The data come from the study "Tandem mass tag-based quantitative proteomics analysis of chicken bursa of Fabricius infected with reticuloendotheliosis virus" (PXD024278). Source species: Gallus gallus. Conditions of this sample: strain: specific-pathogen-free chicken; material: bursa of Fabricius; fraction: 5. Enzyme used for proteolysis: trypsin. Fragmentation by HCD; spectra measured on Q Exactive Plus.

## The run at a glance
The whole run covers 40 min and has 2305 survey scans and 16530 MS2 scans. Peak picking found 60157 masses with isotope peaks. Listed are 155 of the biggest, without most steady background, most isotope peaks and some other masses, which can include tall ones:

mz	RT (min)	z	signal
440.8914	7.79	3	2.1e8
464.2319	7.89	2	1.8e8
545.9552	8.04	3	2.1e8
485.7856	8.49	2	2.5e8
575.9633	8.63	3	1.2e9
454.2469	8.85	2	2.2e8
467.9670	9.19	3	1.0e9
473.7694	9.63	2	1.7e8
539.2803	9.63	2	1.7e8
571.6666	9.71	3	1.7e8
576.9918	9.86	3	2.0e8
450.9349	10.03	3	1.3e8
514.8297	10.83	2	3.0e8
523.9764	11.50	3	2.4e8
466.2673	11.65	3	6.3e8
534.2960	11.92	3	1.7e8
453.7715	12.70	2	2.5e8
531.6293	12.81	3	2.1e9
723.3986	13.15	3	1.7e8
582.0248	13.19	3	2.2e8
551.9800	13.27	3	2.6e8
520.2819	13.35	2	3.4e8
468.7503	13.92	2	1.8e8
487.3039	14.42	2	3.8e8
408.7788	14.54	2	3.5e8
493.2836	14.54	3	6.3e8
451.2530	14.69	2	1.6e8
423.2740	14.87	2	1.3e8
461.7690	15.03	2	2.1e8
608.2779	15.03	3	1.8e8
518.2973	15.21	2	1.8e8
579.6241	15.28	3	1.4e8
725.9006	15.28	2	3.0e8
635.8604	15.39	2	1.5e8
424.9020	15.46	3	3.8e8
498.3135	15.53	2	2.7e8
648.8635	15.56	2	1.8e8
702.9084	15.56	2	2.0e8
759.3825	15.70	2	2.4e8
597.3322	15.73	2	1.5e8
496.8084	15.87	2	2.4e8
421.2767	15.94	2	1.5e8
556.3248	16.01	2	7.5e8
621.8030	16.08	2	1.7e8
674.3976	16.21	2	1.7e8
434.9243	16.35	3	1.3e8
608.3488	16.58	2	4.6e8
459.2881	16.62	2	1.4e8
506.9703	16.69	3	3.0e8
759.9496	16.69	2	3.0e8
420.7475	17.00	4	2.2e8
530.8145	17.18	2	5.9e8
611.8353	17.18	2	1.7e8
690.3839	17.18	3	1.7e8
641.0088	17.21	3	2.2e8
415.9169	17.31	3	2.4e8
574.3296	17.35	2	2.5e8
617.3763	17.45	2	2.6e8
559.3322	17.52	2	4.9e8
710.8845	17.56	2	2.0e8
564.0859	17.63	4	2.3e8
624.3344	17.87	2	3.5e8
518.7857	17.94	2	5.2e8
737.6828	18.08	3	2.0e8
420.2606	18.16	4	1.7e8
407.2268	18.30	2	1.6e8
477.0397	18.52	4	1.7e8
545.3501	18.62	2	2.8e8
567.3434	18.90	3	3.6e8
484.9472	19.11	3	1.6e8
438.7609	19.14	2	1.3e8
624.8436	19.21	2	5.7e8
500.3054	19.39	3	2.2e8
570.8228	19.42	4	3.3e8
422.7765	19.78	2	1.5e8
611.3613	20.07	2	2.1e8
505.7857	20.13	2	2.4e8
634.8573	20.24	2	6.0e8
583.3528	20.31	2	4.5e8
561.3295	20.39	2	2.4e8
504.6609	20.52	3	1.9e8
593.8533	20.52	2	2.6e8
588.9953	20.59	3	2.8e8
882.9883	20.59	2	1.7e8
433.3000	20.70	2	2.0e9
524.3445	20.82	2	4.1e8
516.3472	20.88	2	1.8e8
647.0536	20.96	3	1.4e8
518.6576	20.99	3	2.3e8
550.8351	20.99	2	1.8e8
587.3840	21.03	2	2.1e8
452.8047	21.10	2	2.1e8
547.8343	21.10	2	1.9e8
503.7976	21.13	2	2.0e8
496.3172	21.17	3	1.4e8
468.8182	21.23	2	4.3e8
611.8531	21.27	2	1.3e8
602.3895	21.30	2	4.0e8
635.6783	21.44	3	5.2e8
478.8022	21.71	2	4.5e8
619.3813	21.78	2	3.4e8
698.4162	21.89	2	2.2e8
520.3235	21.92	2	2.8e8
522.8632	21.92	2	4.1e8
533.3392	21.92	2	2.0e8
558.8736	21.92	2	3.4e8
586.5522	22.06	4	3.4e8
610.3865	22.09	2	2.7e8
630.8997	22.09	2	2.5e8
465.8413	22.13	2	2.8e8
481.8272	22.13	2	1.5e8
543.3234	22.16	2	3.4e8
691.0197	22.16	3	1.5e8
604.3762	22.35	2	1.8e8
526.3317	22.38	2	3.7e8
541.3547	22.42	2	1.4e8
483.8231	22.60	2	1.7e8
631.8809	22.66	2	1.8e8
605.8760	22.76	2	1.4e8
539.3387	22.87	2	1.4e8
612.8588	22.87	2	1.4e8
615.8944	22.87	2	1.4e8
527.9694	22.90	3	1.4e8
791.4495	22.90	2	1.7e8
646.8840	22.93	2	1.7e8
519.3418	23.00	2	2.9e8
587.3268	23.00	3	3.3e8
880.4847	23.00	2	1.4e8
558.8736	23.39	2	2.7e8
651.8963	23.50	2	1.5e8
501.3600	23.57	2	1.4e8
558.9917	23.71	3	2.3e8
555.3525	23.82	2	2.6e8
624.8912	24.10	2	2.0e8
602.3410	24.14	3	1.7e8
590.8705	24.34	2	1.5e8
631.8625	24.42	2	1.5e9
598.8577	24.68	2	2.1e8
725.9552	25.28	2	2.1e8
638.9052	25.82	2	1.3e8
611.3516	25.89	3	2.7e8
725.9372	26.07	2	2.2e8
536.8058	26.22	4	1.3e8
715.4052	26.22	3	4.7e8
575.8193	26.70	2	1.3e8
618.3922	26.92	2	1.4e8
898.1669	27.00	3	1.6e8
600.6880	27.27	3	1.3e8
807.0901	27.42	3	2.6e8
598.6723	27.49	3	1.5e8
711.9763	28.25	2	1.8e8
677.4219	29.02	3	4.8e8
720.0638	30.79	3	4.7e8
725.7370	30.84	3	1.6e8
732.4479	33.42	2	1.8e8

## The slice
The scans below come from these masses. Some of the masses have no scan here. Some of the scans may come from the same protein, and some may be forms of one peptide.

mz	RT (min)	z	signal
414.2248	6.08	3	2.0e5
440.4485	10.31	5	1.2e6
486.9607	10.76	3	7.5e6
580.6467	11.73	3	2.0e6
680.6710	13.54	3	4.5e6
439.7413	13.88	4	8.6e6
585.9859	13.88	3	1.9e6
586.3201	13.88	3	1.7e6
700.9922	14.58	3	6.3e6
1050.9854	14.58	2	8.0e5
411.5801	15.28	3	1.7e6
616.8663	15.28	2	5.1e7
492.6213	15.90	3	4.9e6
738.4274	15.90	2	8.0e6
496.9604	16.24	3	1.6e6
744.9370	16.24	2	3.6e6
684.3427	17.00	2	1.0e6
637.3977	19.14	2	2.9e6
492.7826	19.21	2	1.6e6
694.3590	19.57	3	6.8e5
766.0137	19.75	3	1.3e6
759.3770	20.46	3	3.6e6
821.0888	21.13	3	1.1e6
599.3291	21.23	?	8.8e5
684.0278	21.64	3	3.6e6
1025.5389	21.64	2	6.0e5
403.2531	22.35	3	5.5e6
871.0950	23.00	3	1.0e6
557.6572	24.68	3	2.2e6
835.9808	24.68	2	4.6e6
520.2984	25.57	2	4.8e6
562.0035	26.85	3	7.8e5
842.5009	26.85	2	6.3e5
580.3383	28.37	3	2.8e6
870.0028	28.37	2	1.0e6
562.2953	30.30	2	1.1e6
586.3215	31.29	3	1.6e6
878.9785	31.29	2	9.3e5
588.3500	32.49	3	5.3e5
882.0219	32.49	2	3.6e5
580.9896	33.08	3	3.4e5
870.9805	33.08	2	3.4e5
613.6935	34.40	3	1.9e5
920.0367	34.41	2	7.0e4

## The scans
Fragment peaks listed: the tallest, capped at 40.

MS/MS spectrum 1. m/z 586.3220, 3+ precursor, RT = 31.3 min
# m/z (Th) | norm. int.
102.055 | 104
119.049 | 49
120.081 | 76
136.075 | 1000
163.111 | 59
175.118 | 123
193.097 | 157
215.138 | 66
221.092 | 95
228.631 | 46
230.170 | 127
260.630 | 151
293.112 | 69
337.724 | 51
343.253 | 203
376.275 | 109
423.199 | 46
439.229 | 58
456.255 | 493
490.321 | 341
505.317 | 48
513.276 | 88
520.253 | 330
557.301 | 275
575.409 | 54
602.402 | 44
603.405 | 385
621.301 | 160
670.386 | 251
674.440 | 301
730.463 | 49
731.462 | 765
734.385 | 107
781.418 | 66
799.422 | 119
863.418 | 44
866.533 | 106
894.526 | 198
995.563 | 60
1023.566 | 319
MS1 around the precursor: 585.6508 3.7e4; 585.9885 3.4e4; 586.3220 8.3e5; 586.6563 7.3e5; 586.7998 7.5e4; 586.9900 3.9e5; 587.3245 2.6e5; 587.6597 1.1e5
Possible peptides:
- [+229.1629]-LFLAGYELTPTM[+15.9949]R (confidence 99%)
Ion assignments: 136.075 [Imm-Y], 731.462 [b5], 456.255 [y4-CH4SO], 603.405 [b3], 490.321 [b2], 520.253 [y4], 1023.566 [b7], 674.440 [b4], 557.301 [y5-CH4SO], 670.386 [y6-CH4SO], 343.253 [b1], 894.526 [b6], 621.301 [y5], 193.097 [int GY-CO], 260.630 [y4++], 230.170 [cleaved tag], 175.118 [y1], 734.385 [y6], 866.533 [a6], 102.055 [Imm-E], 221.092 [int GY], 120.081 [Imm-F], 293.112 [int YE], 215.138 [int LT], 575.409 [a3], 228.631 [y4-CH4SO++], 423.199 [y3]

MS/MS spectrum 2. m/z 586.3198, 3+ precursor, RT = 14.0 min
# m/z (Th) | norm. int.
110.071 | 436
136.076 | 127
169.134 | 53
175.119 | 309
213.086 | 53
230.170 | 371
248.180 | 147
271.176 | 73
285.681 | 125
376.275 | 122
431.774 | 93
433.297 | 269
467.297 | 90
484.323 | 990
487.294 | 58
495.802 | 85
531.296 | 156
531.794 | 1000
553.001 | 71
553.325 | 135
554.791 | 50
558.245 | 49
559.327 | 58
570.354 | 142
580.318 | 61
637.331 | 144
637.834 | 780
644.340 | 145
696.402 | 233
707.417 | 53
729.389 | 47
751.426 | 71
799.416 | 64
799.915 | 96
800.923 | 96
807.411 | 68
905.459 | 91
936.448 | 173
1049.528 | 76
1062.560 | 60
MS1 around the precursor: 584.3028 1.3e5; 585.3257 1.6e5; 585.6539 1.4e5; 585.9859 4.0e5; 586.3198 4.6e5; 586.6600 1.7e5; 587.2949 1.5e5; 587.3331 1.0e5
Possible peptides:
- [+229.1629]-GIEDYEIHHGK[+229.1629] via the M+1 peak (confidence 99%)
Ion assignments: 110.071 [Imm-H], 230.170 [cleaved tag], 433.297 [y2], 936.448 [b6], 644.340 [b4], 570.354 [y3], 553.325 [y3-NH3], 136.076 [Imm-Y], 285.681 [y3++], 376.275 [y1], 1049.528 [b7], 807.411 [b5], 707.417 [y4]

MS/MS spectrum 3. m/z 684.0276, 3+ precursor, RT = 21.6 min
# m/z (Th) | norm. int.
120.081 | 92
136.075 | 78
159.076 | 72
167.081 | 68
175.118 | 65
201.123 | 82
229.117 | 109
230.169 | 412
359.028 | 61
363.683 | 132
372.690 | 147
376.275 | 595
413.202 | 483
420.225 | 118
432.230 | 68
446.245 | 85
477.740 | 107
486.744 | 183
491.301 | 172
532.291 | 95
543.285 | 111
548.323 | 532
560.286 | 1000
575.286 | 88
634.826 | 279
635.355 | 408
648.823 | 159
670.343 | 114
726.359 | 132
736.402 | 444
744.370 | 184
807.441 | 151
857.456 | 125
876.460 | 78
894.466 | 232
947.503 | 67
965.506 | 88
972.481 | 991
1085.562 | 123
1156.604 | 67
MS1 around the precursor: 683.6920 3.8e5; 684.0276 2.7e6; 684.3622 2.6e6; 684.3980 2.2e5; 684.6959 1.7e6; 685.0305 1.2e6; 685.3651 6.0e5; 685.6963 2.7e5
Possible peptides:
- [+229.1629]-DSQPSLDLASATSGDK[+229.1629] (confidence 99%)
Ion assignments: 560.286 [b3], 972.481 [b7], 376.275 [y1], 548.323 [y3], 413.202 [int PSLD], 736.402 [y5], 230.169 [cleaved tag], 635.355 [y4], 894.466 [y7], 744.370 [b5], 491.301 [y2], 807.441 [y6], 726.359 [b5-H2O], 857.456 [b6], 1085.562 [b8], 229.117 [int LD], 532.291 [a3], 965.506 [y8], 201.123 [int SL], 876.460 [y7-H2O], 159.076 [int AS], 432.230 [b2], 947.503 [y8-H2O], 1156.604 [b9]

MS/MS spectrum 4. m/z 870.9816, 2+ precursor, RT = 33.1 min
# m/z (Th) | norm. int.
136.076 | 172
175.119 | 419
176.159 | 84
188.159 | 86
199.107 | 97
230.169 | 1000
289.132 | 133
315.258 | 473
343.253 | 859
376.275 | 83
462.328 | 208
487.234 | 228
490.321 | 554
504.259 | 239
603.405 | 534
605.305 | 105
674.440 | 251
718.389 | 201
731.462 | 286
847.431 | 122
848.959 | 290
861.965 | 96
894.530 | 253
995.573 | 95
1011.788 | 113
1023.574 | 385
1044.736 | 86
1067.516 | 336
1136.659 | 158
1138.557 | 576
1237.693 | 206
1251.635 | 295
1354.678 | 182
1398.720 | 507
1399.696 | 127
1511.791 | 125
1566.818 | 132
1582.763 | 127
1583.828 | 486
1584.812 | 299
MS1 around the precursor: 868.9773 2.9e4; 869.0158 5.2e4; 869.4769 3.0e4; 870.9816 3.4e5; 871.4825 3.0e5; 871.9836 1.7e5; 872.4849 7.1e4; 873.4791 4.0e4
Against scan 1, the neutral mass is about 16.00 Da lighter. Recurring here: scan 1's b1, b2, b3, b4, b5, b6, b7 and y1. Moved by the same mass: scan 1's y4 to 504.259, y5 to 605.305, y6 to 718.389.
Possible peptides:
- [+229.1629]-LFLAGYELTPTMR (confidence 99%)
Ion assignments: 230.169 [cleaved tag], 343.253 [b1], 1138.557 [y10], 490.321 [b2], 603.405 [b3], 1398.720 [y12], 315.258 [a1], 175.119 [y1], 1023.574 [b7], 1067.516 [y9], 1251.635 [y11], 731.462 [b5], 894.530 [b6], 674.440 [b4], 504.259 [y4], 487.234 [y4-NH3], 462.328 [a2], 1237.693 [b9], 718.389 [y6], 136.076 [Imm-Y], 1136.659 [b8], 289.132 [y2-NH3], 847.431 [y7], 605.305 [y5], 199.107 [int TP], 861.965 [p-H2O++], 995.573 [a7]

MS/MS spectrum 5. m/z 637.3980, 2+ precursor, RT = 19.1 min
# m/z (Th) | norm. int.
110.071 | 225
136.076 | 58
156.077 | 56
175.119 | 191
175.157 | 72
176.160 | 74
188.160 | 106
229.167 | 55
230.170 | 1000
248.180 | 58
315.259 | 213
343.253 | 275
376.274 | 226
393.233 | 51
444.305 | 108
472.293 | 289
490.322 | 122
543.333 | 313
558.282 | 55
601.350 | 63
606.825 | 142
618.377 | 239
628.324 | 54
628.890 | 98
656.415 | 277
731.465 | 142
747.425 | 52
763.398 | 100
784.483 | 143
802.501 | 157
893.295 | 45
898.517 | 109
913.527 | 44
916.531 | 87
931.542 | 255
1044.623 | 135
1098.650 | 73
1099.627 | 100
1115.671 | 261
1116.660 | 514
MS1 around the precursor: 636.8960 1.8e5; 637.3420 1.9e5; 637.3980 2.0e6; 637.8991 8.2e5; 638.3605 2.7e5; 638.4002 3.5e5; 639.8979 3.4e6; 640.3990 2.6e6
Possible peptides:
- [+229.1629]-LEAIQNK[+229.1629] (confidence 99%)
Ion assignments: 230.170 [cleaved tag], 543.333 [b3], 472.293 [b2], 656.415 [b4], 343.253 [b1], 931.542 [y6], 618.377 [y3], 376.274 [y1], 315.259 [a1], 802.501 [y5], 784.483 [b5], 731.465 [y4], 490.322 [y2], 898.517 [b6], 444.305 [a2], 628.890 [p-NH3++], 601.350 [y3-NH3], 393.233 [y5-NH3++], 913.527 [y6-H2O]

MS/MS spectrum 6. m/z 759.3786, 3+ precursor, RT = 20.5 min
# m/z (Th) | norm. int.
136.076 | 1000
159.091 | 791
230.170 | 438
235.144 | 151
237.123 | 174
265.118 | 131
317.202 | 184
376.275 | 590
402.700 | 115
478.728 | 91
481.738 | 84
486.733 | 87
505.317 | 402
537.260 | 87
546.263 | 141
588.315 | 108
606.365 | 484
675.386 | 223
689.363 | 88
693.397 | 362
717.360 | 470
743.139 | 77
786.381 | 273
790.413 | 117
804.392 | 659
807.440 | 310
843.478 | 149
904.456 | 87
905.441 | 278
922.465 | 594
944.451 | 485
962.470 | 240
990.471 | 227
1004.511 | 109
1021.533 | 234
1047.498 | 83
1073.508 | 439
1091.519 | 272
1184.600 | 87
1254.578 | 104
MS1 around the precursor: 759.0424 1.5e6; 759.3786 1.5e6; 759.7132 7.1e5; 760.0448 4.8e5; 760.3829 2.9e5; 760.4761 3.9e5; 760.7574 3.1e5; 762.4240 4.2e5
Possible peptides:
- [+229.1629]-SPSSESWTYVDNSTEK[+229.1629] via the M+1 peak (confidence 99%)
Ion assignments: 136.076 [Imm-Y], 159.091 [Imm-W], 804.392 [b6], 922.465 [y6], 376.275 [y1], 606.365 [y3], 717.360 [b5], 1073.508 [b8-H2O], 230.170 [cleaved tag], 505.317 [y2], 693.397 [y4], 807.440 [y5], 905.441 [y6-NH3], 786.381 [b6-H2O], 1091.519 [b8], 962.470 [a7], 1021.533 [y7], 990.471 [b7], 675.386 [y4-H2O], 317.202 [b1], 237.123 [int TY-CO], 265.118 [int TY], 790.413 [y5-NH3], 1004.511 [y7-NH3], 588.315 [b4], 1254.578 [b9], 689.363 [a5], 904.456 [y6-H2O], 1184.600 [y8]

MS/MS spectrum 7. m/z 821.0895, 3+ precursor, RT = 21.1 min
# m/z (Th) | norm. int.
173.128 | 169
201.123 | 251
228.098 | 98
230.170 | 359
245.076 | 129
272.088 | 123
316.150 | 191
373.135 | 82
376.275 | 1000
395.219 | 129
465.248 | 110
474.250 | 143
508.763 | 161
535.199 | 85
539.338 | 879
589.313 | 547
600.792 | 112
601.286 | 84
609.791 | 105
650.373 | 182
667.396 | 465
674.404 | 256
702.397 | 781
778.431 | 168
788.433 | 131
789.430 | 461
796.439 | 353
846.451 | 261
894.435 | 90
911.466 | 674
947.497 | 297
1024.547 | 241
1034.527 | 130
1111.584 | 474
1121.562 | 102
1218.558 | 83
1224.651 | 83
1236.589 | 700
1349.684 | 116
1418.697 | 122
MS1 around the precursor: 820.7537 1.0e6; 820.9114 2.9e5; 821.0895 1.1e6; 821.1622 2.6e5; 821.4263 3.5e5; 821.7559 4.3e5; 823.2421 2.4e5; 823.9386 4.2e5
Possible peptides:
- [+229.1629]-TGSNISGTSSDISLDEQYK[+229.1629] via the M+1 peak (confidence 99%)
Ion assignments: 376.275 [y1], 539.338 [y2], 702.397 [b5], 1236.589 [b11], 911.466 [y5], 589.313 [b4], 1111.584 [y7], 667.396 [y3], 789.430 [b6], 230.170 [cleaved tag], 796.439 [y4], 947.497 [b8], 846.451 [b7], 674.404 [a5], 201.123 [int IS], 1024.547 [y6], 316.150 [int SDI], 650.373 [y3-NH3], 173.128 [int IS-CO], 778.431 [y4-H2O], 1034.527 [b9], 245.076 [int DE], 1418.697 [b13-H2O], 1349.684 [b12], 1121.562 [b10], 894.435 [y5-NH3], 373.135 [int DEQ]

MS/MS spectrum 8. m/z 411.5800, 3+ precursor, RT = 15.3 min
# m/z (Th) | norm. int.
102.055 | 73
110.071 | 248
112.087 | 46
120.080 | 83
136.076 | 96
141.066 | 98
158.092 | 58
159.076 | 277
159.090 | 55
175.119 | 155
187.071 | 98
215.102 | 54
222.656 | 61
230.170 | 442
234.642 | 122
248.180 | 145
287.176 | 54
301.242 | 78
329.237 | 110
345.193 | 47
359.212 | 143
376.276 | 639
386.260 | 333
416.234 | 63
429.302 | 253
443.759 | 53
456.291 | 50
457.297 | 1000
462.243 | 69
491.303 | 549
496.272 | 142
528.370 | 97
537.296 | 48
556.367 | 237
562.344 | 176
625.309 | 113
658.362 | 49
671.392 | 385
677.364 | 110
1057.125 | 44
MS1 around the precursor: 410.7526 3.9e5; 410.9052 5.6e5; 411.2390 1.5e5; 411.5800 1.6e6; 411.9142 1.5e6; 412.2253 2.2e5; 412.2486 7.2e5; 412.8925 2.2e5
Possible peptides:
- [+229.1629]-VGAVDADK[+229.1629] (confidence 99%)
Ion assignments: 457.297 [b3], 376.276 [y1], 491.303 [y2], 230.170 [cleaved tag], 671.392 [b5], 386.260 [b2], 159.076 [int DA-CO], 429.302 [a3], 556.367 [b4], 562.344 [y3], 677.364 [y4], 329.237 [b1], 187.071 [int DA], 528.370 [a4], 301.242 [a1], 215.102 [int VD]

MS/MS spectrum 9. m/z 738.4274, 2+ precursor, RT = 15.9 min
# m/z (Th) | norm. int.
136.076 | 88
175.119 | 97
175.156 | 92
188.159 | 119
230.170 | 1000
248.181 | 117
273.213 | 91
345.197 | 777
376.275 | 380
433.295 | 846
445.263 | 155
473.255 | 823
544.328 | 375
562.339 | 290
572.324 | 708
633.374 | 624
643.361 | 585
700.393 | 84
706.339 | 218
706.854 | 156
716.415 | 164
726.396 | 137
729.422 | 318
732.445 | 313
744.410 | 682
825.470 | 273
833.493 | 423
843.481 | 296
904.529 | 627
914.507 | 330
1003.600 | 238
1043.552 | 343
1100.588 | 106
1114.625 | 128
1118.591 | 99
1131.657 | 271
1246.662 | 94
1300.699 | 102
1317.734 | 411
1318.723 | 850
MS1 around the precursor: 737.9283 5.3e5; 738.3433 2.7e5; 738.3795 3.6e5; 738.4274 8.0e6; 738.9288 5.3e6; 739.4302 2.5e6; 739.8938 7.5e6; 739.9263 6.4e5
Possible peptides:
- [+229.1629]-DQVATVAEGK[+229.1629] (confidence 99%)
Ion assignments: 230.170 [cleaved tag], 433.295 [y2], 473.255 [b2], 345.197 [b1], 572.324 [b3], 744.410 [b5], 904.529 [y7], 633.374 [y4], 643.361 [b4], 833.493 [y6], 376.275 [y1], 544.328 [a3], 1043.552 [b8], 914.507 [b7], 729.422 [p-H2O++], 732.445 [y5], 843.481 [b6], 562.339 [y3], 825.470 [b6-H2O], 1131.657 [y9], 1003.600 [y8], 716.415 [a5], 445.263 [a2], 726.396 [b5-H2O], 1114.625 [y9-NH3], 1100.588 [b9]

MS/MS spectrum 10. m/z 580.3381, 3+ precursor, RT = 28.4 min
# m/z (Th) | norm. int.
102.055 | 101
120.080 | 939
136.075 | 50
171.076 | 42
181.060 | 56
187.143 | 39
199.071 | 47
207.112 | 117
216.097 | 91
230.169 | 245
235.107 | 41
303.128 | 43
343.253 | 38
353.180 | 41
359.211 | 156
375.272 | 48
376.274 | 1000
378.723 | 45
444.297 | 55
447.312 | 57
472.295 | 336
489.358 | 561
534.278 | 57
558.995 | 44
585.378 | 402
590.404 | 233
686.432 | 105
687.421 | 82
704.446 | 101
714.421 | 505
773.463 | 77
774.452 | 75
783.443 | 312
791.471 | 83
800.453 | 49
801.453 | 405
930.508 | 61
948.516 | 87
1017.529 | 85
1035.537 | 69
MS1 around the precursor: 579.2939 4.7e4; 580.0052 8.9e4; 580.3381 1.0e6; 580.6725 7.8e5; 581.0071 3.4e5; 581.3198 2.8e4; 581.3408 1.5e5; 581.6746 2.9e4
Possible peptides:
- [+229.1629]-EIIESFSNTIK[+229.1629] (confidence 99%)
Ion assignments: 376.274 [y1], 120.080 [Imm-F], 489.358 [y2], 714.421 [b4], 801.453 [b5], 585.378 [b3], 472.295 [b2], 783.443 [b5-H2O], 230.169 [cleaved tag], 590.404 [y3], 359.211 [b1], 207.112 [int SF-CO], 686.432 [y4-H2O], 102.055 [Imm-E], 704.446 [y4], 216.097 [int NT], 948.516 [b6], 687.421 [y4-NH3], 773.463 [y5-H2O], 774.452 [y5-NH3], 930.508 [b6-H2O], 444.297 [a2], 303.128 [int SNT], 235.107 [int SF]

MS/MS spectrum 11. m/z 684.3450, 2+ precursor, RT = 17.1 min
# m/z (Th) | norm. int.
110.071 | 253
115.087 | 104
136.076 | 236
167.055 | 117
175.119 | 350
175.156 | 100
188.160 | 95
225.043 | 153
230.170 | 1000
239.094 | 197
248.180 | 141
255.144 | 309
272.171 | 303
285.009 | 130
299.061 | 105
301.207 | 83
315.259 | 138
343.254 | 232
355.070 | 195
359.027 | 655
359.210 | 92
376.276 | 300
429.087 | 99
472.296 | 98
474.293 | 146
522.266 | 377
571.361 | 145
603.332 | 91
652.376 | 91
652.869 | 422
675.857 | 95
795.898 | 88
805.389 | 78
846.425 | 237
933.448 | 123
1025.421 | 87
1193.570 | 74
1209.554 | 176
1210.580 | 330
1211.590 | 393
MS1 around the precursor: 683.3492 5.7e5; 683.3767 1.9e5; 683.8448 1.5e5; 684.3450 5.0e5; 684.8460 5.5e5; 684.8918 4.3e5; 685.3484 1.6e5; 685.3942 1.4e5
Possible peptides:
- [+229.1629]-LMEQDSYPR (confidence 99%)
Ion assignments: 230.170 [cleaved tag], 522.266 [y4], 175.119 [y1], 255.144 [y2-NH3], 272.171 [y2], 846.425 [b5], 136.076 [Imm-Y], 343.254 [b1], 474.293 [b2], 315.259 [a1], 933.448 [b6], 603.332 [b3], 1193.570 [b8]

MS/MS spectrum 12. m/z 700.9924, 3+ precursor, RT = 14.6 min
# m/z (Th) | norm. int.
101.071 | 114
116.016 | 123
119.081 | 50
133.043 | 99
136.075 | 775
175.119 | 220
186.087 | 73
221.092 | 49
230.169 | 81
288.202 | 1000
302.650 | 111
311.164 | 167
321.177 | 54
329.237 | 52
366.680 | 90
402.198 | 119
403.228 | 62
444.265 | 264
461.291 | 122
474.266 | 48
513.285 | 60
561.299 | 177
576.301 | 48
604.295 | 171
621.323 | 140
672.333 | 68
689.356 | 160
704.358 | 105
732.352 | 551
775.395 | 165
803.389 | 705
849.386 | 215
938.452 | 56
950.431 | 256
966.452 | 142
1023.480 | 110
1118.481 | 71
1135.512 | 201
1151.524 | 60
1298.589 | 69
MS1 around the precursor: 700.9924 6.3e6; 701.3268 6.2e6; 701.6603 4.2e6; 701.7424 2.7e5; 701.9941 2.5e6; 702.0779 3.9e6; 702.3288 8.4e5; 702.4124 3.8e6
Possible peptides:
- [+229.1629]-VDC[+57.0215]QAYGQTC[+57.0215]QSADIR (confidence 99%)
Ion assignments: 288.202 [y2], 136.075 [Imm-Y], 803.389 [b5], 732.352 [b4], 444.265 [b2], 950.431 [y8], 175.119 [y1], 849.386 [y7], 1135.512 [y10], 561.299 [y5], 604.295 [b3], 775.395 [a5], 689.356 [y6], 966.452 [b6], 101.071 [Imm-Q], 1023.480 [b7], 704.358 [a4], 133.043 [Imm-C(cam)], 230.169 [cleaved tag], 186.087 [int GQ], 1118.481 [y10-NH3], 672.333 [y6-NH3], 403.228 [y3], 1151.524 [b8], 938.452 [a6], 329.237 [b1], 221.092 [int YG], 576.301 [a3], 474.266 [y4]

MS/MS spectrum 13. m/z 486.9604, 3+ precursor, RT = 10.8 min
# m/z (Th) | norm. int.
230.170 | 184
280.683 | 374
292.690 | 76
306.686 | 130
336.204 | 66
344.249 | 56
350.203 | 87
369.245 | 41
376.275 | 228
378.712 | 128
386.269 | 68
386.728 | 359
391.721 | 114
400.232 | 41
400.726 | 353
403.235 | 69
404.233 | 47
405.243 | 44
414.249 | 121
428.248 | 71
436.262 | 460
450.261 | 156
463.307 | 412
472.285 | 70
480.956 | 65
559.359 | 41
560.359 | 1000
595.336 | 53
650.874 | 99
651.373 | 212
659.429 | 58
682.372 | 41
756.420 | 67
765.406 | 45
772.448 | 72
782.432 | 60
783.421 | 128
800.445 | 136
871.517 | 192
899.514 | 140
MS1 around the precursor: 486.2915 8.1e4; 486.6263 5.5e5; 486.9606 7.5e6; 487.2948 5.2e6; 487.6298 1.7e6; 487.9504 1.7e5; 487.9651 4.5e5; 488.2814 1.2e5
Possible peptides:
- [+229.1629]-RPESTVPSK[+229.1629] (confidence 99%)
Ion assignments: 560.359 [y3], 463.307 [y2], 280.683 [y3++], 400.726 [b5++], 376.275 [y1], 871.517 [a6], 230.170 [cleaved tag], 450.261 [b6++], 899.514 [b6], 800.445 [b5], 306.686 [b3++], 783.421 [b5-NH3], 391.721 [b5-H2O++], 350.203 [b4++], 772.448 [a5], 386.269 [b1], 480.956 [p-H2O+++], 782.432 [b5-H2O], 659.429 [y4], 595.336 [b3-NH3], 682.372 [b4-NH3]

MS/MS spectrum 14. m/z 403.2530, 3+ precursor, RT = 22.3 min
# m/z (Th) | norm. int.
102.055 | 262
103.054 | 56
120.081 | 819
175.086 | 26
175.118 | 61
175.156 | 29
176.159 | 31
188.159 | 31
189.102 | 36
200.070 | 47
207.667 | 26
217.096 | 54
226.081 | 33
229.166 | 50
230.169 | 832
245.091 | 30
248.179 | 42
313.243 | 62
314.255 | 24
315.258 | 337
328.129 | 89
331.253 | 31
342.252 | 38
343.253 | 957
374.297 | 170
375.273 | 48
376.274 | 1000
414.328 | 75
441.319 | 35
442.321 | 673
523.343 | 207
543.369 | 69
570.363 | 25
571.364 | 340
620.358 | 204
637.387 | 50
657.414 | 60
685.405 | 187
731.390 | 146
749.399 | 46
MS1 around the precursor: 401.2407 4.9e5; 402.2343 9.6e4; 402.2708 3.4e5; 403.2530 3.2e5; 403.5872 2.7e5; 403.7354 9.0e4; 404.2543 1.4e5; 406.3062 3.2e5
Possible peptides: not identified

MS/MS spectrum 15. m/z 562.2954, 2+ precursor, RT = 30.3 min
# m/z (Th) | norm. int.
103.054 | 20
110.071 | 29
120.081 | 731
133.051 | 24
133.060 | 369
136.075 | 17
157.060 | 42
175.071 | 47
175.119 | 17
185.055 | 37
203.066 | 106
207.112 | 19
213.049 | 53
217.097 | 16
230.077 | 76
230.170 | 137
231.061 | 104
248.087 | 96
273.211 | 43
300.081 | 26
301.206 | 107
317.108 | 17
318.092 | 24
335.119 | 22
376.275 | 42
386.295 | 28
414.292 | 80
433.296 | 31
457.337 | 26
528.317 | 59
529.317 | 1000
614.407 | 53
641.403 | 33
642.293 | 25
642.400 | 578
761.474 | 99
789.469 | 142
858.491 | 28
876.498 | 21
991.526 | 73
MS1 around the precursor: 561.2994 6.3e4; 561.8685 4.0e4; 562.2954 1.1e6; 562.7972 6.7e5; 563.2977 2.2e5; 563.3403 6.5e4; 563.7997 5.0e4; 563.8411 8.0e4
Possible peptides:
- [+229.1629]-ALDLFSDN (confidence 99%)
Ion assignments: 529.317 [b3], 120.081 [Imm-F], 642.400 [b4], 133.060 [y1], 789.469 [b5], 230.170 [cleaved tag], 301.206 [b1], 203.066 [int SD], 231.061 [y2-NH3], 761.474 [a5], 248.087 [y2], 414.292 [b2], 230.077 [y2-H2O], 991.526 [b7], 614.407 [a4], 175.071 [int SD-CO], 273.211 [a1], 185.055 [int SD-H2O], 858.491 [b6-H2O], 386.295 [a2], 318.092 [y3-NH3], 335.119 [y3], 876.498 [b6], 317.108 [y3-H2O]

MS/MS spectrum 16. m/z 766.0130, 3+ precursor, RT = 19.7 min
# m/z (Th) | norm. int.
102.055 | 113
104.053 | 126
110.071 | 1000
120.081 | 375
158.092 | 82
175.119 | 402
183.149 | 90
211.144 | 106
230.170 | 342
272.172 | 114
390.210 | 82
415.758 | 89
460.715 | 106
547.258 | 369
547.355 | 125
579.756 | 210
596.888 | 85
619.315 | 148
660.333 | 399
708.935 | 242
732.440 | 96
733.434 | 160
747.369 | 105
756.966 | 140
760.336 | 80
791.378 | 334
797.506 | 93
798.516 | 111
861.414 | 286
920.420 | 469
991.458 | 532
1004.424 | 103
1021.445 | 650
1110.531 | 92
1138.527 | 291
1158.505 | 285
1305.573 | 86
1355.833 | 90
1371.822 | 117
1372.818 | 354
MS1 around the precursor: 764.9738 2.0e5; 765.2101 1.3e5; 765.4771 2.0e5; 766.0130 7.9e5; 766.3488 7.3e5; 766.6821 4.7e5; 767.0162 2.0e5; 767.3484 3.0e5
Possible peptides:
- [+229.1629]-DSDLMEAFHC[+57.0215]NQTQTNR (confidence 99%)
Ion assignments: 110.071 [Imm-H], 1021.445 [y8], 991.458 [b7], 920.420 [b6], 175.119 [y1], 660.333 [b4], 120.081 [Imm-F], 547.258 [b3], 230.170 [cleaved tag], 791.378 [b5], 1138.527 [b8], 861.414 [y7], 1158.505 [y9], 579.756 [y9++], 619.315 [y5], 104.053 [Imm-M], 102.055 [Imm-E], 747.369 [y6], 1110.531 [a8], 1305.573 [y10], 390.210 [y3], 158.092 [y1-NH3], 760.336 [p-NH3+++]

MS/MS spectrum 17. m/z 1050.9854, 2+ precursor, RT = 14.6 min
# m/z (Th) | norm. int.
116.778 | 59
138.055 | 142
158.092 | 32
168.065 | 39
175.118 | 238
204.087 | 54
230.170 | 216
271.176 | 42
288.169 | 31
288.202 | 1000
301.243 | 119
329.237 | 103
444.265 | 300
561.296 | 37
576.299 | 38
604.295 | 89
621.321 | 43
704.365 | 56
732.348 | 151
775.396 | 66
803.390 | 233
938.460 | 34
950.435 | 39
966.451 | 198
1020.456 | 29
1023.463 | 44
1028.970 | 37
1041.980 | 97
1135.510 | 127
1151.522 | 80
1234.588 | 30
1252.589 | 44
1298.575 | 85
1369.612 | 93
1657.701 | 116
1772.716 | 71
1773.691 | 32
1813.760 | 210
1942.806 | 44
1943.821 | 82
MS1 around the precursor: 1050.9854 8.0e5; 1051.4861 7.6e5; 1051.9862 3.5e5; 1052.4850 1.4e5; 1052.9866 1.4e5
The same neutral mass as scan 12, at another charge and at about the same time. Shared peaks include scan 12's b6, b7, b8, y1, y2, y5, y8 and y10.
Possible peptides:
- [+229.1629]-VDC[+57.0215]QAYGQTC[+57.0215]QSADIR (confidence 99%)
Ion assignments: 288.202 [y2], 444.265 [b2], 175.118 [y1], 803.390 [b5], 230.170 [cleaved tag], 1813.760 [b14], 966.451 [b6], 732.348 [b4], 1135.510 [y10], 301.243 [a1], 1657.701 [y14], 329.237 [b1], 1041.980 [p-H2O++], 1369.612 [y12], 604.295 [b3], 1298.575 [y11], 1151.522 [b8], 1772.716 [y15], 775.396 [a5], 1252.589 [b9], 1023.463 [b7], 271.176 [y2-NH3], 950.435 [y8], 576.299 [a3], 561.296 [y5], 938.460 [a6], 158.092 [y1-NH3]

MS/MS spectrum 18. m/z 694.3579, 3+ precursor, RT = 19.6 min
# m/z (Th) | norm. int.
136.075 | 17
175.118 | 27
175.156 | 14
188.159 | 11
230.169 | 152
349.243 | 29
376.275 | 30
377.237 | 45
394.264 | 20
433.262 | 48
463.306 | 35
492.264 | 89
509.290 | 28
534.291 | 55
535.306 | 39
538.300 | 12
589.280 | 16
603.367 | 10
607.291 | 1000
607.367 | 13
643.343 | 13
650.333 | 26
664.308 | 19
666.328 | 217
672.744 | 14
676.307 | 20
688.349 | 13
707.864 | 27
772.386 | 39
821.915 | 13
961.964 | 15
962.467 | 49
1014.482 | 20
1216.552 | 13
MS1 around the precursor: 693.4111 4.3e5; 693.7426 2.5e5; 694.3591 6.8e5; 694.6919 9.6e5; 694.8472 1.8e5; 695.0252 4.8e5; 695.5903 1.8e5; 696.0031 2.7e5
Possible peptides:
- [+229.1629]-YK[+229.1629]DSDFAEEVYTR (confidence 90%)
Ion assignments: 230.169 [cleaved tag], 534.291 [b5++], 433.262 [b3++], 772.386 [b9++], 175.118 [y1], 707.864 [b8++], 1014.482 [y8], 136.075 [Imm-Y], 1216.552 [y10], 821.915 [b10++], 643.343 [b7++], 688.349 [p-H2O+++], 538.300 [y4]

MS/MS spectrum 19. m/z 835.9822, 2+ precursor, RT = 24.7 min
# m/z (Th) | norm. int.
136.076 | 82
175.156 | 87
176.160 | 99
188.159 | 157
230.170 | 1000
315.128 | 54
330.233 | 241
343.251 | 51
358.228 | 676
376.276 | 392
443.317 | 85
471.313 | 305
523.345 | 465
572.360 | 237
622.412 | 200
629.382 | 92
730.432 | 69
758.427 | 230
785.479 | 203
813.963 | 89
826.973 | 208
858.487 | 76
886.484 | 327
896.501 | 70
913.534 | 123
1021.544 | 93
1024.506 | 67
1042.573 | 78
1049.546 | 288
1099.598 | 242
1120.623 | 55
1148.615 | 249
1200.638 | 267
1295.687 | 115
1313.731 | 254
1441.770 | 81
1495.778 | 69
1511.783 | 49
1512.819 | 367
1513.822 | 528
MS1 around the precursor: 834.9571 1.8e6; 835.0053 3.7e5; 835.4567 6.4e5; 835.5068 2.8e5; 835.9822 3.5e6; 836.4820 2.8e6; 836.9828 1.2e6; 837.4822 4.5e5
Possible peptides:
- [+229.1629]-QLTGEQYVFK[+229.1629] (confidence 99%)
Ion assignments: 230.170 [cleaved tag], 358.228 [b1], 523.345 [y2], 376.276 [y1], 886.484 [b6], 471.313 [b2], 1049.546 [b7], 1200.638 [y8], 1313.731 [y9], 1148.615 [b8], 1099.598 [y7], 330.233 [a1], 572.360 [b3], 758.427 [b5], 826.973 [p-H2O++], 785.479 [y4], 622.412 [y3], 913.534 [y5], 1295.687 [b9], 629.382 [b4], 443.317 [a2], 136.076 [Imm-Y], 1042.573 [y6], 858.487 [a6], 896.501 [y5-NH3], 730.432 [a5], 1120.623 [a8], 315.128 [int GEQ]

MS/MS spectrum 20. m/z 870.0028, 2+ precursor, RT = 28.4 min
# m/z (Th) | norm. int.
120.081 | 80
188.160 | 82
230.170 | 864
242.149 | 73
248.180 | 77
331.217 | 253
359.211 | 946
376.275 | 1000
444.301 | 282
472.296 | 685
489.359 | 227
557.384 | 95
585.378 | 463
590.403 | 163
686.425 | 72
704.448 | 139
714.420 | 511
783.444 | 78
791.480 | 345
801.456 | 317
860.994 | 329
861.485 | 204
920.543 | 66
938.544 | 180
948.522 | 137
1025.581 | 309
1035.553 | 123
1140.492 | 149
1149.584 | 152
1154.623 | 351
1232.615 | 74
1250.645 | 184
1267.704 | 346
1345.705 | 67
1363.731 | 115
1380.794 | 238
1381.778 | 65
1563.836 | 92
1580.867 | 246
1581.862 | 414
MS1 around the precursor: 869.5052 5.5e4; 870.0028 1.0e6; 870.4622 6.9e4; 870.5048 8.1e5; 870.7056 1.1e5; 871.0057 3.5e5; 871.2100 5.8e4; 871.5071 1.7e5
The same neutral mass as scan 10, in a different charge state and at about the same time. Shared peaks include that scan's b3, b4, b5, b6, y1, y2, y3 and y4.
Possible peptides:
- [+229.1629]-EIIESFSNTIK[+229.1629] (confidence 99%)
Ion assignments: 376.275 [y1], 359.211 [b1], 230.170 [cleaved tag], 472.296 [b2], 714.420 [b4], 585.378 [b3], 1154.623 [y8], 1267.704 [y9], 791.480 [y5], 860.994 [p-H2O++], 801.456 [b5], 1025.581 [y7], 444.301 [a2], 331.217 [a1], 1380.794 [y10], 489.359 [y2], 861.485 [p-NH3++], 1250.645 [b9], 938.544 [y6], 590.403 [y3], 704.448 [y4], 948.522 [b6], 1035.553 [b7], 1363.731 [b10], 557.384 [a3], 120.081 [Imm-F], 783.444 [b5-H2O], 686.425 [a4], 1345.705 [b10-H2O], 920.543 [y6-H2O]

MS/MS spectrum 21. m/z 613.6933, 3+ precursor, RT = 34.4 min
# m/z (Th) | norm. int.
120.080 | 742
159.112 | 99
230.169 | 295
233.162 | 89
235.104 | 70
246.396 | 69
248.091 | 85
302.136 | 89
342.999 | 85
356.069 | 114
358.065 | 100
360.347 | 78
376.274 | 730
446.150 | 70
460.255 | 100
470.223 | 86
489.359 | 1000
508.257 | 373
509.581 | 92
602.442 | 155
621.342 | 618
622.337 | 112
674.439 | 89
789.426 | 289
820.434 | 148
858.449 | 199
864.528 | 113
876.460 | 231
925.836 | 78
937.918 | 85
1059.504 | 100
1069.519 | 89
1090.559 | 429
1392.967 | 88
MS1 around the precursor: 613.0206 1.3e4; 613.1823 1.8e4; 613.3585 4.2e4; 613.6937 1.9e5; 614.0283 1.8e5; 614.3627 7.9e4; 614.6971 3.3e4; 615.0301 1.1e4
Possible peptides:
- [+229.1629]-YDIPASVDFILK[+229.1629] (confidence 99%)
Ion assignments: 489.359 [y2], 120.080 [Imm-F], 376.274 [y1], 621.342 [b3], 1090.559 [b8], 508.257 [b2], 230.169 [cleaved tag], 789.426 [b5], 876.460 [b6], 858.449 [b6-H2O], 602.442 [y3], 864.528 [y5], 302.136 [int SVD], 470.223 [int PASVD]

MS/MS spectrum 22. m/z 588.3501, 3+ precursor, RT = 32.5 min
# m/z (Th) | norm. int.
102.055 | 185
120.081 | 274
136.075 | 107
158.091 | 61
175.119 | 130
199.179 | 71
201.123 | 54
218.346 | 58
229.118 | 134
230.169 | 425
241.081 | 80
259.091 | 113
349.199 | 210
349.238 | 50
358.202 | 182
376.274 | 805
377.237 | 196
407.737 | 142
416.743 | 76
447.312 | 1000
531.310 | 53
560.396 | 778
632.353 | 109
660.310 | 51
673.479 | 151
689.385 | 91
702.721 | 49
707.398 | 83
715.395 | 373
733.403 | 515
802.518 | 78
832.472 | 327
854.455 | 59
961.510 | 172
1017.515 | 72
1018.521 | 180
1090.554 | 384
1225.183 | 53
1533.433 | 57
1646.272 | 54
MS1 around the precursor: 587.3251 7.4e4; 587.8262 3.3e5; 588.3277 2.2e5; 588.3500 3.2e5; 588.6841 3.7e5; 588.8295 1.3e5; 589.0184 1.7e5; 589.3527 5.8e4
Possible peptides:
- [+229.1629]-FPGTTVEEILAK[+229.1629] (confidence 99%)
Ion assignments: 447.312 [y2], 376.274 [y1], 560.396 [y3], 733.403 [b5], 230.169 [cleaved tag], 1090.554 [b8], 715.395 [b5-H2O], 832.472 [b6], 120.081 [Imm-F], 377.237 [b1], 102.055 [Imm-E], 961.510 [b7], 673.479 [y4], 229.118 [int VE], 259.091 [int EE], 632.353 [b4], 241.081 [int EE-H2O], 802.518 [y5], 201.123 [int TV], 531.310 [b3], 349.238 [a1]

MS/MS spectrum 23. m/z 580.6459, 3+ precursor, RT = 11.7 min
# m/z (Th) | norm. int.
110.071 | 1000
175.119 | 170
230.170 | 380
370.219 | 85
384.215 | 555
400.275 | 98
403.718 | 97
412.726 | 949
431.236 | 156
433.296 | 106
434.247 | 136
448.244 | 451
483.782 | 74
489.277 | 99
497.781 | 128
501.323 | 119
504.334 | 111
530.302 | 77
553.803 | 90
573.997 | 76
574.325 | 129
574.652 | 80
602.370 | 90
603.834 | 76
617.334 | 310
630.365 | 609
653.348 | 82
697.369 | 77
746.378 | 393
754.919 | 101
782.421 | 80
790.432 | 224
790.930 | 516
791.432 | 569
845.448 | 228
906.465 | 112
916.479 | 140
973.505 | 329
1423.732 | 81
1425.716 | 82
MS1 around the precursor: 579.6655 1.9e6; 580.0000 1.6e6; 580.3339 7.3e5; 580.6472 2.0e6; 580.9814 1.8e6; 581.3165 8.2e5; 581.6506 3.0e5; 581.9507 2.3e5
Possible peptides:
- [+229.1629]-AVTEHGAVESVGGAAR (confidence 99%)
Ion assignments: 110.071 [Imm-H], 412.726 [b6++], 630.365 [b4], 384.215 [b5++], 448.244 [b7++], 746.378 [y8], 230.170 [cleaved tag], 973.505 [y11], 617.334 [y7], 845.448 [y9], 175.119 [y1], 431.236 [y5], 916.479 [y10], 497.781 [b8++], 501.323 [b3], 400.275 [b2], 403.718 [b6-H2O++], 602.370 [a4], 1423.732 [b13], 530.302 [y6]

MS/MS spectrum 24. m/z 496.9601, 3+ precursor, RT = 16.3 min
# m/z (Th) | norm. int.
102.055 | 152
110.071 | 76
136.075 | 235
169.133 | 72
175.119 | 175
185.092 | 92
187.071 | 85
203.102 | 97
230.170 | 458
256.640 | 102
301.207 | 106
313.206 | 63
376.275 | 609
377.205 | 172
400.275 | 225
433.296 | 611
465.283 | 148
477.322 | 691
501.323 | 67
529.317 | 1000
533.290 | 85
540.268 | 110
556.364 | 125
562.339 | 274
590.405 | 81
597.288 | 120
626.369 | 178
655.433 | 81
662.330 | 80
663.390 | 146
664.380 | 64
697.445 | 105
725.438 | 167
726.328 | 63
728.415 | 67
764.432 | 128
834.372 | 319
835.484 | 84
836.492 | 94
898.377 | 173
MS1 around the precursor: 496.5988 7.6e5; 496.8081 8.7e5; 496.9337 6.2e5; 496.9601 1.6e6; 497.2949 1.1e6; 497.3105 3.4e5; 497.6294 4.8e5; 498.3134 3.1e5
Possible peptides:
- [+229.1629]-AVEPVTTEGK[+229.1629] (confidence 99%)
Ion assignments: 529.317 [b3], 433.296 [y2], 376.275 [y1], 230.170 [cleaved tag], 562.339 [y3], 400.275 [b2], 626.369 [b4], 725.438 [b5], 102.055 [Imm-E], 663.390 [y4], 764.432 [y5], 301.207 [b1], 697.445 [a5], 203.102 [int TT], 185.092 [int TT-H2O], 187.071 [int EG], 501.323 [a3]

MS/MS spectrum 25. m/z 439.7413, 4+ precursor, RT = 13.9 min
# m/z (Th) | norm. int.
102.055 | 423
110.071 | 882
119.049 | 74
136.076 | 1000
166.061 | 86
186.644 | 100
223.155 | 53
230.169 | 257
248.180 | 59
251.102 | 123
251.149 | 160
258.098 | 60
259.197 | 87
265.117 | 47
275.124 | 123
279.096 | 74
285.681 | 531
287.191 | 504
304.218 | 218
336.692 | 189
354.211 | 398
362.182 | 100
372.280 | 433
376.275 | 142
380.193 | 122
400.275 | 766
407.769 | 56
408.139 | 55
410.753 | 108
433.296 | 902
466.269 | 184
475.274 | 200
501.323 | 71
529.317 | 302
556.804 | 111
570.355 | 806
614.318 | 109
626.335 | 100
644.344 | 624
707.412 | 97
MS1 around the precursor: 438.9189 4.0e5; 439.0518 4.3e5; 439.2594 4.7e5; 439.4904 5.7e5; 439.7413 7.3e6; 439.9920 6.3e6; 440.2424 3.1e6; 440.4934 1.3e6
Possible peptides:
- [+229.1629]-GIEDYEIHHGK[+229.1629] (confidence 99%)
Ion assignments: 136.076 [Imm-Y], 433.296 [y2], 110.071 [Imm-H], 570.355 [y3], 400.275 [b2], 644.344 [b4], 285.681 [y3++], 287.191 [b1], 372.280 [a2], 102.055 [Imm-E], 354.211 [y4++], 529.317 [b3], 230.169 [cleaved tag], 475.274 [y6++], 466.269 [y6-H2O++], 251.149 [int IH], 376.275 [y1], 251.102 [int DY-CO], 275.124 [int HH], 380.193 [int EIH], 556.804 [y7++], 614.318 [y8++], 410.753 [y5++], 362.182 [int EIH-H2O], 626.335 [b4-H2O], 707.412 [y4], 259.197 [a1], 279.096 [int DY], 501.323 [a3], 408.139 [int EDY], 223.155 [int IH-CO]

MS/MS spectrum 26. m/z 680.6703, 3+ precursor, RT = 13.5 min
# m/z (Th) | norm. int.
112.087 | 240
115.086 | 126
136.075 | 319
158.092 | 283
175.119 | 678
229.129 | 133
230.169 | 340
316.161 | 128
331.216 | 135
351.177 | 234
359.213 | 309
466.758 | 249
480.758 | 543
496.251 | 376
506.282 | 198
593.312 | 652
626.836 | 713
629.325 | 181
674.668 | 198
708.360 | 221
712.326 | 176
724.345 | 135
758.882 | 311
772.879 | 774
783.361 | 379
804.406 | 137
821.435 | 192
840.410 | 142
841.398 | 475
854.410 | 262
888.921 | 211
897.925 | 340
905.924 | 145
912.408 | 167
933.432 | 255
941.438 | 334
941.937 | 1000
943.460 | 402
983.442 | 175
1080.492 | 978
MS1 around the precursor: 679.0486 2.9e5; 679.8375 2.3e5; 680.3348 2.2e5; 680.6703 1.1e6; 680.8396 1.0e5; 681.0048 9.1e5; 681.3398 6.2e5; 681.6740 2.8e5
Possible peptides:
- [+229.1629]-EFSPNRPAEASEYSAR (confidence 99%)
Ion assignments: 1080.492 [y10], 772.879 [b12++], 175.119 [y1], 593.312 [b3], 480.758 [b6++], 841.398 [y15++], 783.361 [y7], 496.251 [y4], 230.169 [cleaved tag], 897.925 [b14++], 136.075 [Imm-Y], 359.213 [b1], 158.092 [y1-NH3], 854.410 [b13++], 112.087 [Imm-R-NH3], 708.360 [b11++], 888.921 [b14-H2O++], 674.668 [p-H2O+++], 506.282 [b2], 629.325 [b9++], 712.326 [y6], 983.442 [y9], 912.408 [y8], 804.406 [b5], 331.216 [a1], 724.345 [y13++], 229.129 [y2-NH3], 316.161 [y3-NH3]

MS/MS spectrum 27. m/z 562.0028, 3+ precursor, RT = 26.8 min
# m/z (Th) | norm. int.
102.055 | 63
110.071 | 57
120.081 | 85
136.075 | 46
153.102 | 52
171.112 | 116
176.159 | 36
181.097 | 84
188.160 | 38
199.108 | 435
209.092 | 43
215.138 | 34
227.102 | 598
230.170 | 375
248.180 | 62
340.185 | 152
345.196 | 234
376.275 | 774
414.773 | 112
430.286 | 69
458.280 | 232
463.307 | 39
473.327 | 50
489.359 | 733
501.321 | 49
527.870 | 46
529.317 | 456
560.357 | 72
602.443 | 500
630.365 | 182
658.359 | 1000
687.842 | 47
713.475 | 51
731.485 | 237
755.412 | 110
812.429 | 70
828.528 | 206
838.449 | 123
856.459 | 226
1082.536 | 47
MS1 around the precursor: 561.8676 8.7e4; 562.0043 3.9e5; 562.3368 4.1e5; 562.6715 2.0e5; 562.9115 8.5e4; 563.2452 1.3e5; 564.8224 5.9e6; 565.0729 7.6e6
Possible peptides:
- [+229.1629]-DLAEPTPEILK[+229.1629] (confidence 99%)
Ion assignments: 658.359 [b4], 376.275 [y1], 489.359 [y2], 227.102 [int EP], 602.443 [y3], 529.317 [b3], 199.108 [int PT], 230.170 [cleaved tag], 731.485 [y4], 345.196 [b1], 458.280 [b2], 856.459 [b6], 630.365 [a4], 340.185 [int PEI], 838.449 [b6-H2O], 171.112 [int PT-CO], 414.773 [y5++], 755.412 [b5], 181.097 [int PT-H2O], 430.286 [a2], 102.055 [Imm-E], 713.475 [y4-H2O], 501.321 [a3], 209.092 [int EP-H2O]

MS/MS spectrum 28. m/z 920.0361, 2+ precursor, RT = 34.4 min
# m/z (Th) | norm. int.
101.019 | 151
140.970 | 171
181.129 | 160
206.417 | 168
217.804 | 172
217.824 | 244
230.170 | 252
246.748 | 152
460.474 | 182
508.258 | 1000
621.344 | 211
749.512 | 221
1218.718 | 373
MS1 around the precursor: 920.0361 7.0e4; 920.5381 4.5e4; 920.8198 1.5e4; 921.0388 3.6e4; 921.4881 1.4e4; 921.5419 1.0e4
Possible peptides:
- [+229.1629]-YDIPASVDFILK[+229.1629] (confidence 90%)
Ion assignments: 508.258 [b2], 1218.718 [y9], 230.170 [cleaved tag], 749.512 [y4], 621.344 [b3]

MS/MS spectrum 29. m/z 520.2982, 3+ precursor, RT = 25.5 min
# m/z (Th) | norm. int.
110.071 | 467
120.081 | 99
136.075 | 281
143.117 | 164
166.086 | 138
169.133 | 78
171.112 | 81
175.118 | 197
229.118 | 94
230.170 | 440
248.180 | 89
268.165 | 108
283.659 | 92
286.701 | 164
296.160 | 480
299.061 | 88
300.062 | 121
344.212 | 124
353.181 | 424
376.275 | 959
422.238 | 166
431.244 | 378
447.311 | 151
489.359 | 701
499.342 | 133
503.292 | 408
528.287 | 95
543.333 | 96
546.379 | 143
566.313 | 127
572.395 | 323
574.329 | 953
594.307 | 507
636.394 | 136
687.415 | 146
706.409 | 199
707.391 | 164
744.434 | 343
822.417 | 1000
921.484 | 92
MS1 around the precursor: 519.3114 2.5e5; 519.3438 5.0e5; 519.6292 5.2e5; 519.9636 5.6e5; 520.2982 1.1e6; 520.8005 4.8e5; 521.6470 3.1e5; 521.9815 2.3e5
Possible peptides:
- [+229.1629]-NSYLDVM[+15.9949]LK[+229.1629] via the M+2 peak (confidence 99%)
Ion assignments: 822.417 [b5], 376.275 [y1], 489.359 [y2], 594.307 [b3], 230.170 [cleaved tag], 431.244 [b2], 572.395 [y3-CH4SO], 136.075 [Imm-Y], 707.391 [b4], 636.394 [y3], 566.313 [a3], 344.212 [b1], 229.118 [int LD], 921.484 [b6]

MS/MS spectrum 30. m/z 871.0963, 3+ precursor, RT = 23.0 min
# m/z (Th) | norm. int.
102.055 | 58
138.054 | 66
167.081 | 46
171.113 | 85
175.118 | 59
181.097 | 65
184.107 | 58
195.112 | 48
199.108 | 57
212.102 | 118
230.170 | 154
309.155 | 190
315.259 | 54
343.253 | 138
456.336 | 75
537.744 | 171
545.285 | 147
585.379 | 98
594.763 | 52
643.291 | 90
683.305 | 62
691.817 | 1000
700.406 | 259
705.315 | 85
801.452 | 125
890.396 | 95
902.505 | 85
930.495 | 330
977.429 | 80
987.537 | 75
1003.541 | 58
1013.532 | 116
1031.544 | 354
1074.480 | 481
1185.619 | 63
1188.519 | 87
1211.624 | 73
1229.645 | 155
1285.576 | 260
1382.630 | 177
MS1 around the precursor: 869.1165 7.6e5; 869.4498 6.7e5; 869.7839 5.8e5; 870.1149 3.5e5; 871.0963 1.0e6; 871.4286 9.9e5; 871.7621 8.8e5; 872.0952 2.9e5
Possible peptides:
- [+229.1629]-IIEDTETPTPPNPSGQC[+57.0215]PIC[+57.0215]R (confidence 99%)
Ion assignments: 691.817 [y12++], 1074.480 [y9], 1031.544 [b7], 930.495 [b6], 1285.576 [y11], 700.406 [b4], 309.155 [int PPN], 1382.630 [y12], 537.744 [y9++], 1229.645 [b9], 230.170 [cleaved tag], 545.285 [y4], 343.253 [b1], 801.452 [b5], 212.102 [int PN], 1013.532 [b7-H2O], 585.379 [b3], 890.396 [y7], 643.291 [y11++], 1188.519 [y10], 902.505 [a6], 171.113 [int TP-CO], 705.315 [y5], 977.429 [y8], 456.336 [b2], 1211.624 [b9-H2O], 181.097 [int TP-H2O], 683.305 [y12-NH3++], 175.118 [y1], 102.055 [Imm-E], 184.107 [int PN-CO], 199.108 [int TP], 315.259 [a1], 594.763 [y10++], 195.112 [int PP]

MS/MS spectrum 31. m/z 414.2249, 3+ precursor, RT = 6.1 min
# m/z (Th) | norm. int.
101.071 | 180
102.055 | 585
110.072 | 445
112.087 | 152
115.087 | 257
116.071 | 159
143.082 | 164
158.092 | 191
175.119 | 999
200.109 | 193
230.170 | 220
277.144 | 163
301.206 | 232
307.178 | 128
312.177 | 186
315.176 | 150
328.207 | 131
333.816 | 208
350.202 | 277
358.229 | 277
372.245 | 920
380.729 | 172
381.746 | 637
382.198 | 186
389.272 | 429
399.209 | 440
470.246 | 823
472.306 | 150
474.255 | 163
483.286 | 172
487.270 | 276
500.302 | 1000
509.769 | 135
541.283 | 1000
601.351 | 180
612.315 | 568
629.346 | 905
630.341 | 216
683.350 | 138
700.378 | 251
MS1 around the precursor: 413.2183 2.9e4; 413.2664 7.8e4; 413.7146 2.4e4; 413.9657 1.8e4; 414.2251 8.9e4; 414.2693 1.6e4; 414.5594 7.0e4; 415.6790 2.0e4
Possible peptides:
- [+229.1629]-AAQEAAASHR (confidence 99%)
Ion assignments: 500.302 [b3], 541.283 [y5], 175.119 [y1], 372.245 [b2], 629.346 [b4], 470.246 [y4], 102.055 [Imm-E], 612.315 [y6], 110.072 [Imm-H], 399.209 [y3], 115.087 [int AA-CO], 700.378 [b5], 301.206 [b1], 230.170 [cleaved tag], 200.109 [y3++], 158.092 [y1-NH3], 312.177 [y2], 601.351 [a4], 101.071 [Imm-Q], 143.082 [int AA], 112.087 [Imm-R-NH3], 472.306 [a3], 683.350 [b5-NH3]

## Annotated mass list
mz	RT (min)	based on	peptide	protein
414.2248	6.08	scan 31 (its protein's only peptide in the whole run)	[+229.1629]-AAQEAAASHR	R3HCC1L (rests on one peptide)
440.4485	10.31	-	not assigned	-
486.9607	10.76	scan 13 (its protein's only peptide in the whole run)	[+229.1629]-RPESTVPSK[+229.1629]	HABP4 (rests on one peptide)
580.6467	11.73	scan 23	[+229.1629]-AVTEHGAVESVGGAAR	CCDC59
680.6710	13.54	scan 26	[+229.1629]-EFSPNRPAEASEYSAR	TNKS1BP1
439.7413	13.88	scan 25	[+229.1629]-GIEDYEIHHGK[+229.1629]	DNAJC10
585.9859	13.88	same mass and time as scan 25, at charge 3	[+229.1629]-GIEDYEIHHGK[+229.1629]	DNAJC10
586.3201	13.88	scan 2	[+229.1629]-GIEDYEIHHGK[+229.1629] via the M+1 peak	DNAJC10
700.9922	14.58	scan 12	[+229.1629]-VDC[+57.0215]QAYGQTC[+57.0215]QSADIR	DNAJC10
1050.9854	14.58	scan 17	[+229.1629]-VDC[+57.0215]QAYGQTC[+57.0215]QSADIR	DNAJC10
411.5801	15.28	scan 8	[+229.1629]-VGAVDADK[+229.1629]	PDIA6
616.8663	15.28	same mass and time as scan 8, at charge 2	[+229.1629]-VGAVDADK[+229.1629]	PDIA6
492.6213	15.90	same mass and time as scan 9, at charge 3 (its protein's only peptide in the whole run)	[+229.1629]-DQVATVAEGK[+229.1629]	ARFGAP1 (rests on one peptide)
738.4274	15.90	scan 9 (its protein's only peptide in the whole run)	[+229.1629]-DQVATVAEGK[+229.1629]	ARFGAP1 (rests on one peptide)
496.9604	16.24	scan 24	[+229.1629]-AVEPVTTEGK[+229.1629]	CCDC59
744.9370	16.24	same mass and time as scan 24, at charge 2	[+229.1629]-AVEPVTTEGK[+229.1629]	CCDC59
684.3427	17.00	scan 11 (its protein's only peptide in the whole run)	[+229.1629]-LMEQDSYPR	RGS18 (rests on one peptide)
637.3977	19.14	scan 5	[+229.1629]-LEAIQNK[+229.1629]	DNAJC10
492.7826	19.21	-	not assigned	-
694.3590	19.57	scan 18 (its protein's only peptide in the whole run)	[+229.1629]-YK[+229.1629]DSDFAEEVYTR	GDA (rests on one peptide)
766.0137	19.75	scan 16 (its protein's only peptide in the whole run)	[+229.1629]-DSDLMEAFHC[+57.0215]NQTQTNR	RAD1 (rests on one peptide)
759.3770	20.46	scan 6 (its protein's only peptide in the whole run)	[+229.1629]-SPSSESWTYVDNSTEK[+229.1629] via the M+1 peak	ARFGAP1 (rests on one peptide)
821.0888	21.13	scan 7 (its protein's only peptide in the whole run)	[+229.1629]-TGSNISGTSSDISLDEQYK[+229.1629] via the M+1 peak	OSBP (rests on one peptide)
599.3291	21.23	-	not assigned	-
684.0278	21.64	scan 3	[+229.1629]-DSQPSLDLASATSGDK[+229.1629]	WDR44
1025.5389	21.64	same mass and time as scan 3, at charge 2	[+229.1629]-DSQPSLDLASATSGDK[+229.1629]	WDR44
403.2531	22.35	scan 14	not assigned	-
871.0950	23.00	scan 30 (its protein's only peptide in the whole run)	[+229.1629]-IIEDTETPTPPNPSGQC[+57.0215]PIC[+57.0215]R	MRPS18A (rests on one peptide)
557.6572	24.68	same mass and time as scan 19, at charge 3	[+229.1629]-QLTGEQYVFK[+229.1629]	CTSD
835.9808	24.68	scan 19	[+229.1629]-QLTGEQYVFK[+229.1629]	CTSD
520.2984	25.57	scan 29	[+229.1629]-NSYLDVM[+15.9949]LK[+229.1629] via the M+2 peak	PDIA6
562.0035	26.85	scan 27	[+229.1629]-DLAEPTPEILK[+229.1629]	CTSD
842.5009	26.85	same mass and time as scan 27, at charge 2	[+229.1629]-DLAEPTPEILK[+229.1629]	CTSD
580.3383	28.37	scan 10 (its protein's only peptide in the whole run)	[+229.1629]-EIIESFSNTIK[+229.1629]	FCH and mu domain containing endocytic adaptor 2 (A0A8V0YRI6) (rests on one peptide)
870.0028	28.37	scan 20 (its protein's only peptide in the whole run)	[+229.1629]-EIIESFSNTIK[+229.1629]	FCH and mu domain containing endocytic adaptor 2 (A0A8V0YRI6) (rests on one peptide)
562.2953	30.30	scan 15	[+229.1629]-ALDLFSDN	PDIA6
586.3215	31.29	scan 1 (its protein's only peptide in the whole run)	[+229.1629]-LFLAGYELTPTM[+15.9949]R	VPS26B (rests on one peptide)
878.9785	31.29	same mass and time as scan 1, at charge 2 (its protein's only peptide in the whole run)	[+229.1629]-LFLAGYELTPTM[+15.9949]R	VPS26B (rests on one peptide)
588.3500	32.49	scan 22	[+229.1629]-FPGTTVEEILAK[+229.1629]	TNKS1BP1
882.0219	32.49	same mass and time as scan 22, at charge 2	[+229.1629]-FPGTTVEEILAK[+229.1629]	TNKS1BP1
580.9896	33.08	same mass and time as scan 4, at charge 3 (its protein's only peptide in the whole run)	[+229.1629]-LFLAGYELTPTMR	VPS26B (rests on one peptide)
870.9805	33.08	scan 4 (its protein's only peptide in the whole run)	[+229.1629]-LFLAGYELTPTMR	VPS26B (rests on one peptide)
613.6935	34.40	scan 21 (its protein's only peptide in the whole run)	[+229.1629]-YDIPASVDFILK[+229.1629]	LIPA (rests on one peptide)
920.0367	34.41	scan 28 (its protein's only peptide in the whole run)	[+229.1629]-YDIPASVDFILK[+229.1629]	LIPA (rests on one peptide)

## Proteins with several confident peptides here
- Scans 2, 5, 12, 17 and 25: 3 peptides of DnaJ homolog subfamily C member 10 (DNAJC10, A0A8V0ZPK3). These scans cover residues 427-437, 738-753 and 791-797 of its 809 residues.
- Scans 6 and 9: 2 peptides of ADP-ribosylation factor GTPase-activating protein 1 (ARFGAP1, A0A8V0ZYJ0). These scans cover residues 113-122 and 353-368 of its 429 residues.
- Scans 8, 15 and 29: 3 peptides of Protein disulfide-isomerase A6 (PDIA6, A0A8V0XGH4). These scans cover residues 83-90, 271-278 and 320-328 of its 447 residues.
- Scans 19 and 27: 2 peptides of Cathepsin D (CTSD, Q05744). These scans cover residues 61-71 and 336-345 of its 398 residues.
- Scans 22 and 26: 2 peptides of Tankyrase 1 binding protein 1 (TNKS1BP1, A0A8V1A0V8). These scans cover residues 196-207 and 1146-1161 of its 1706 residues.
- Scans 23 and 24: 2 peptides of Coiled-coil domain containing 59 (CCDC59, A0A8V0Y7S2). These scans cover residues 7-22 and 117-126 of its 205 residues.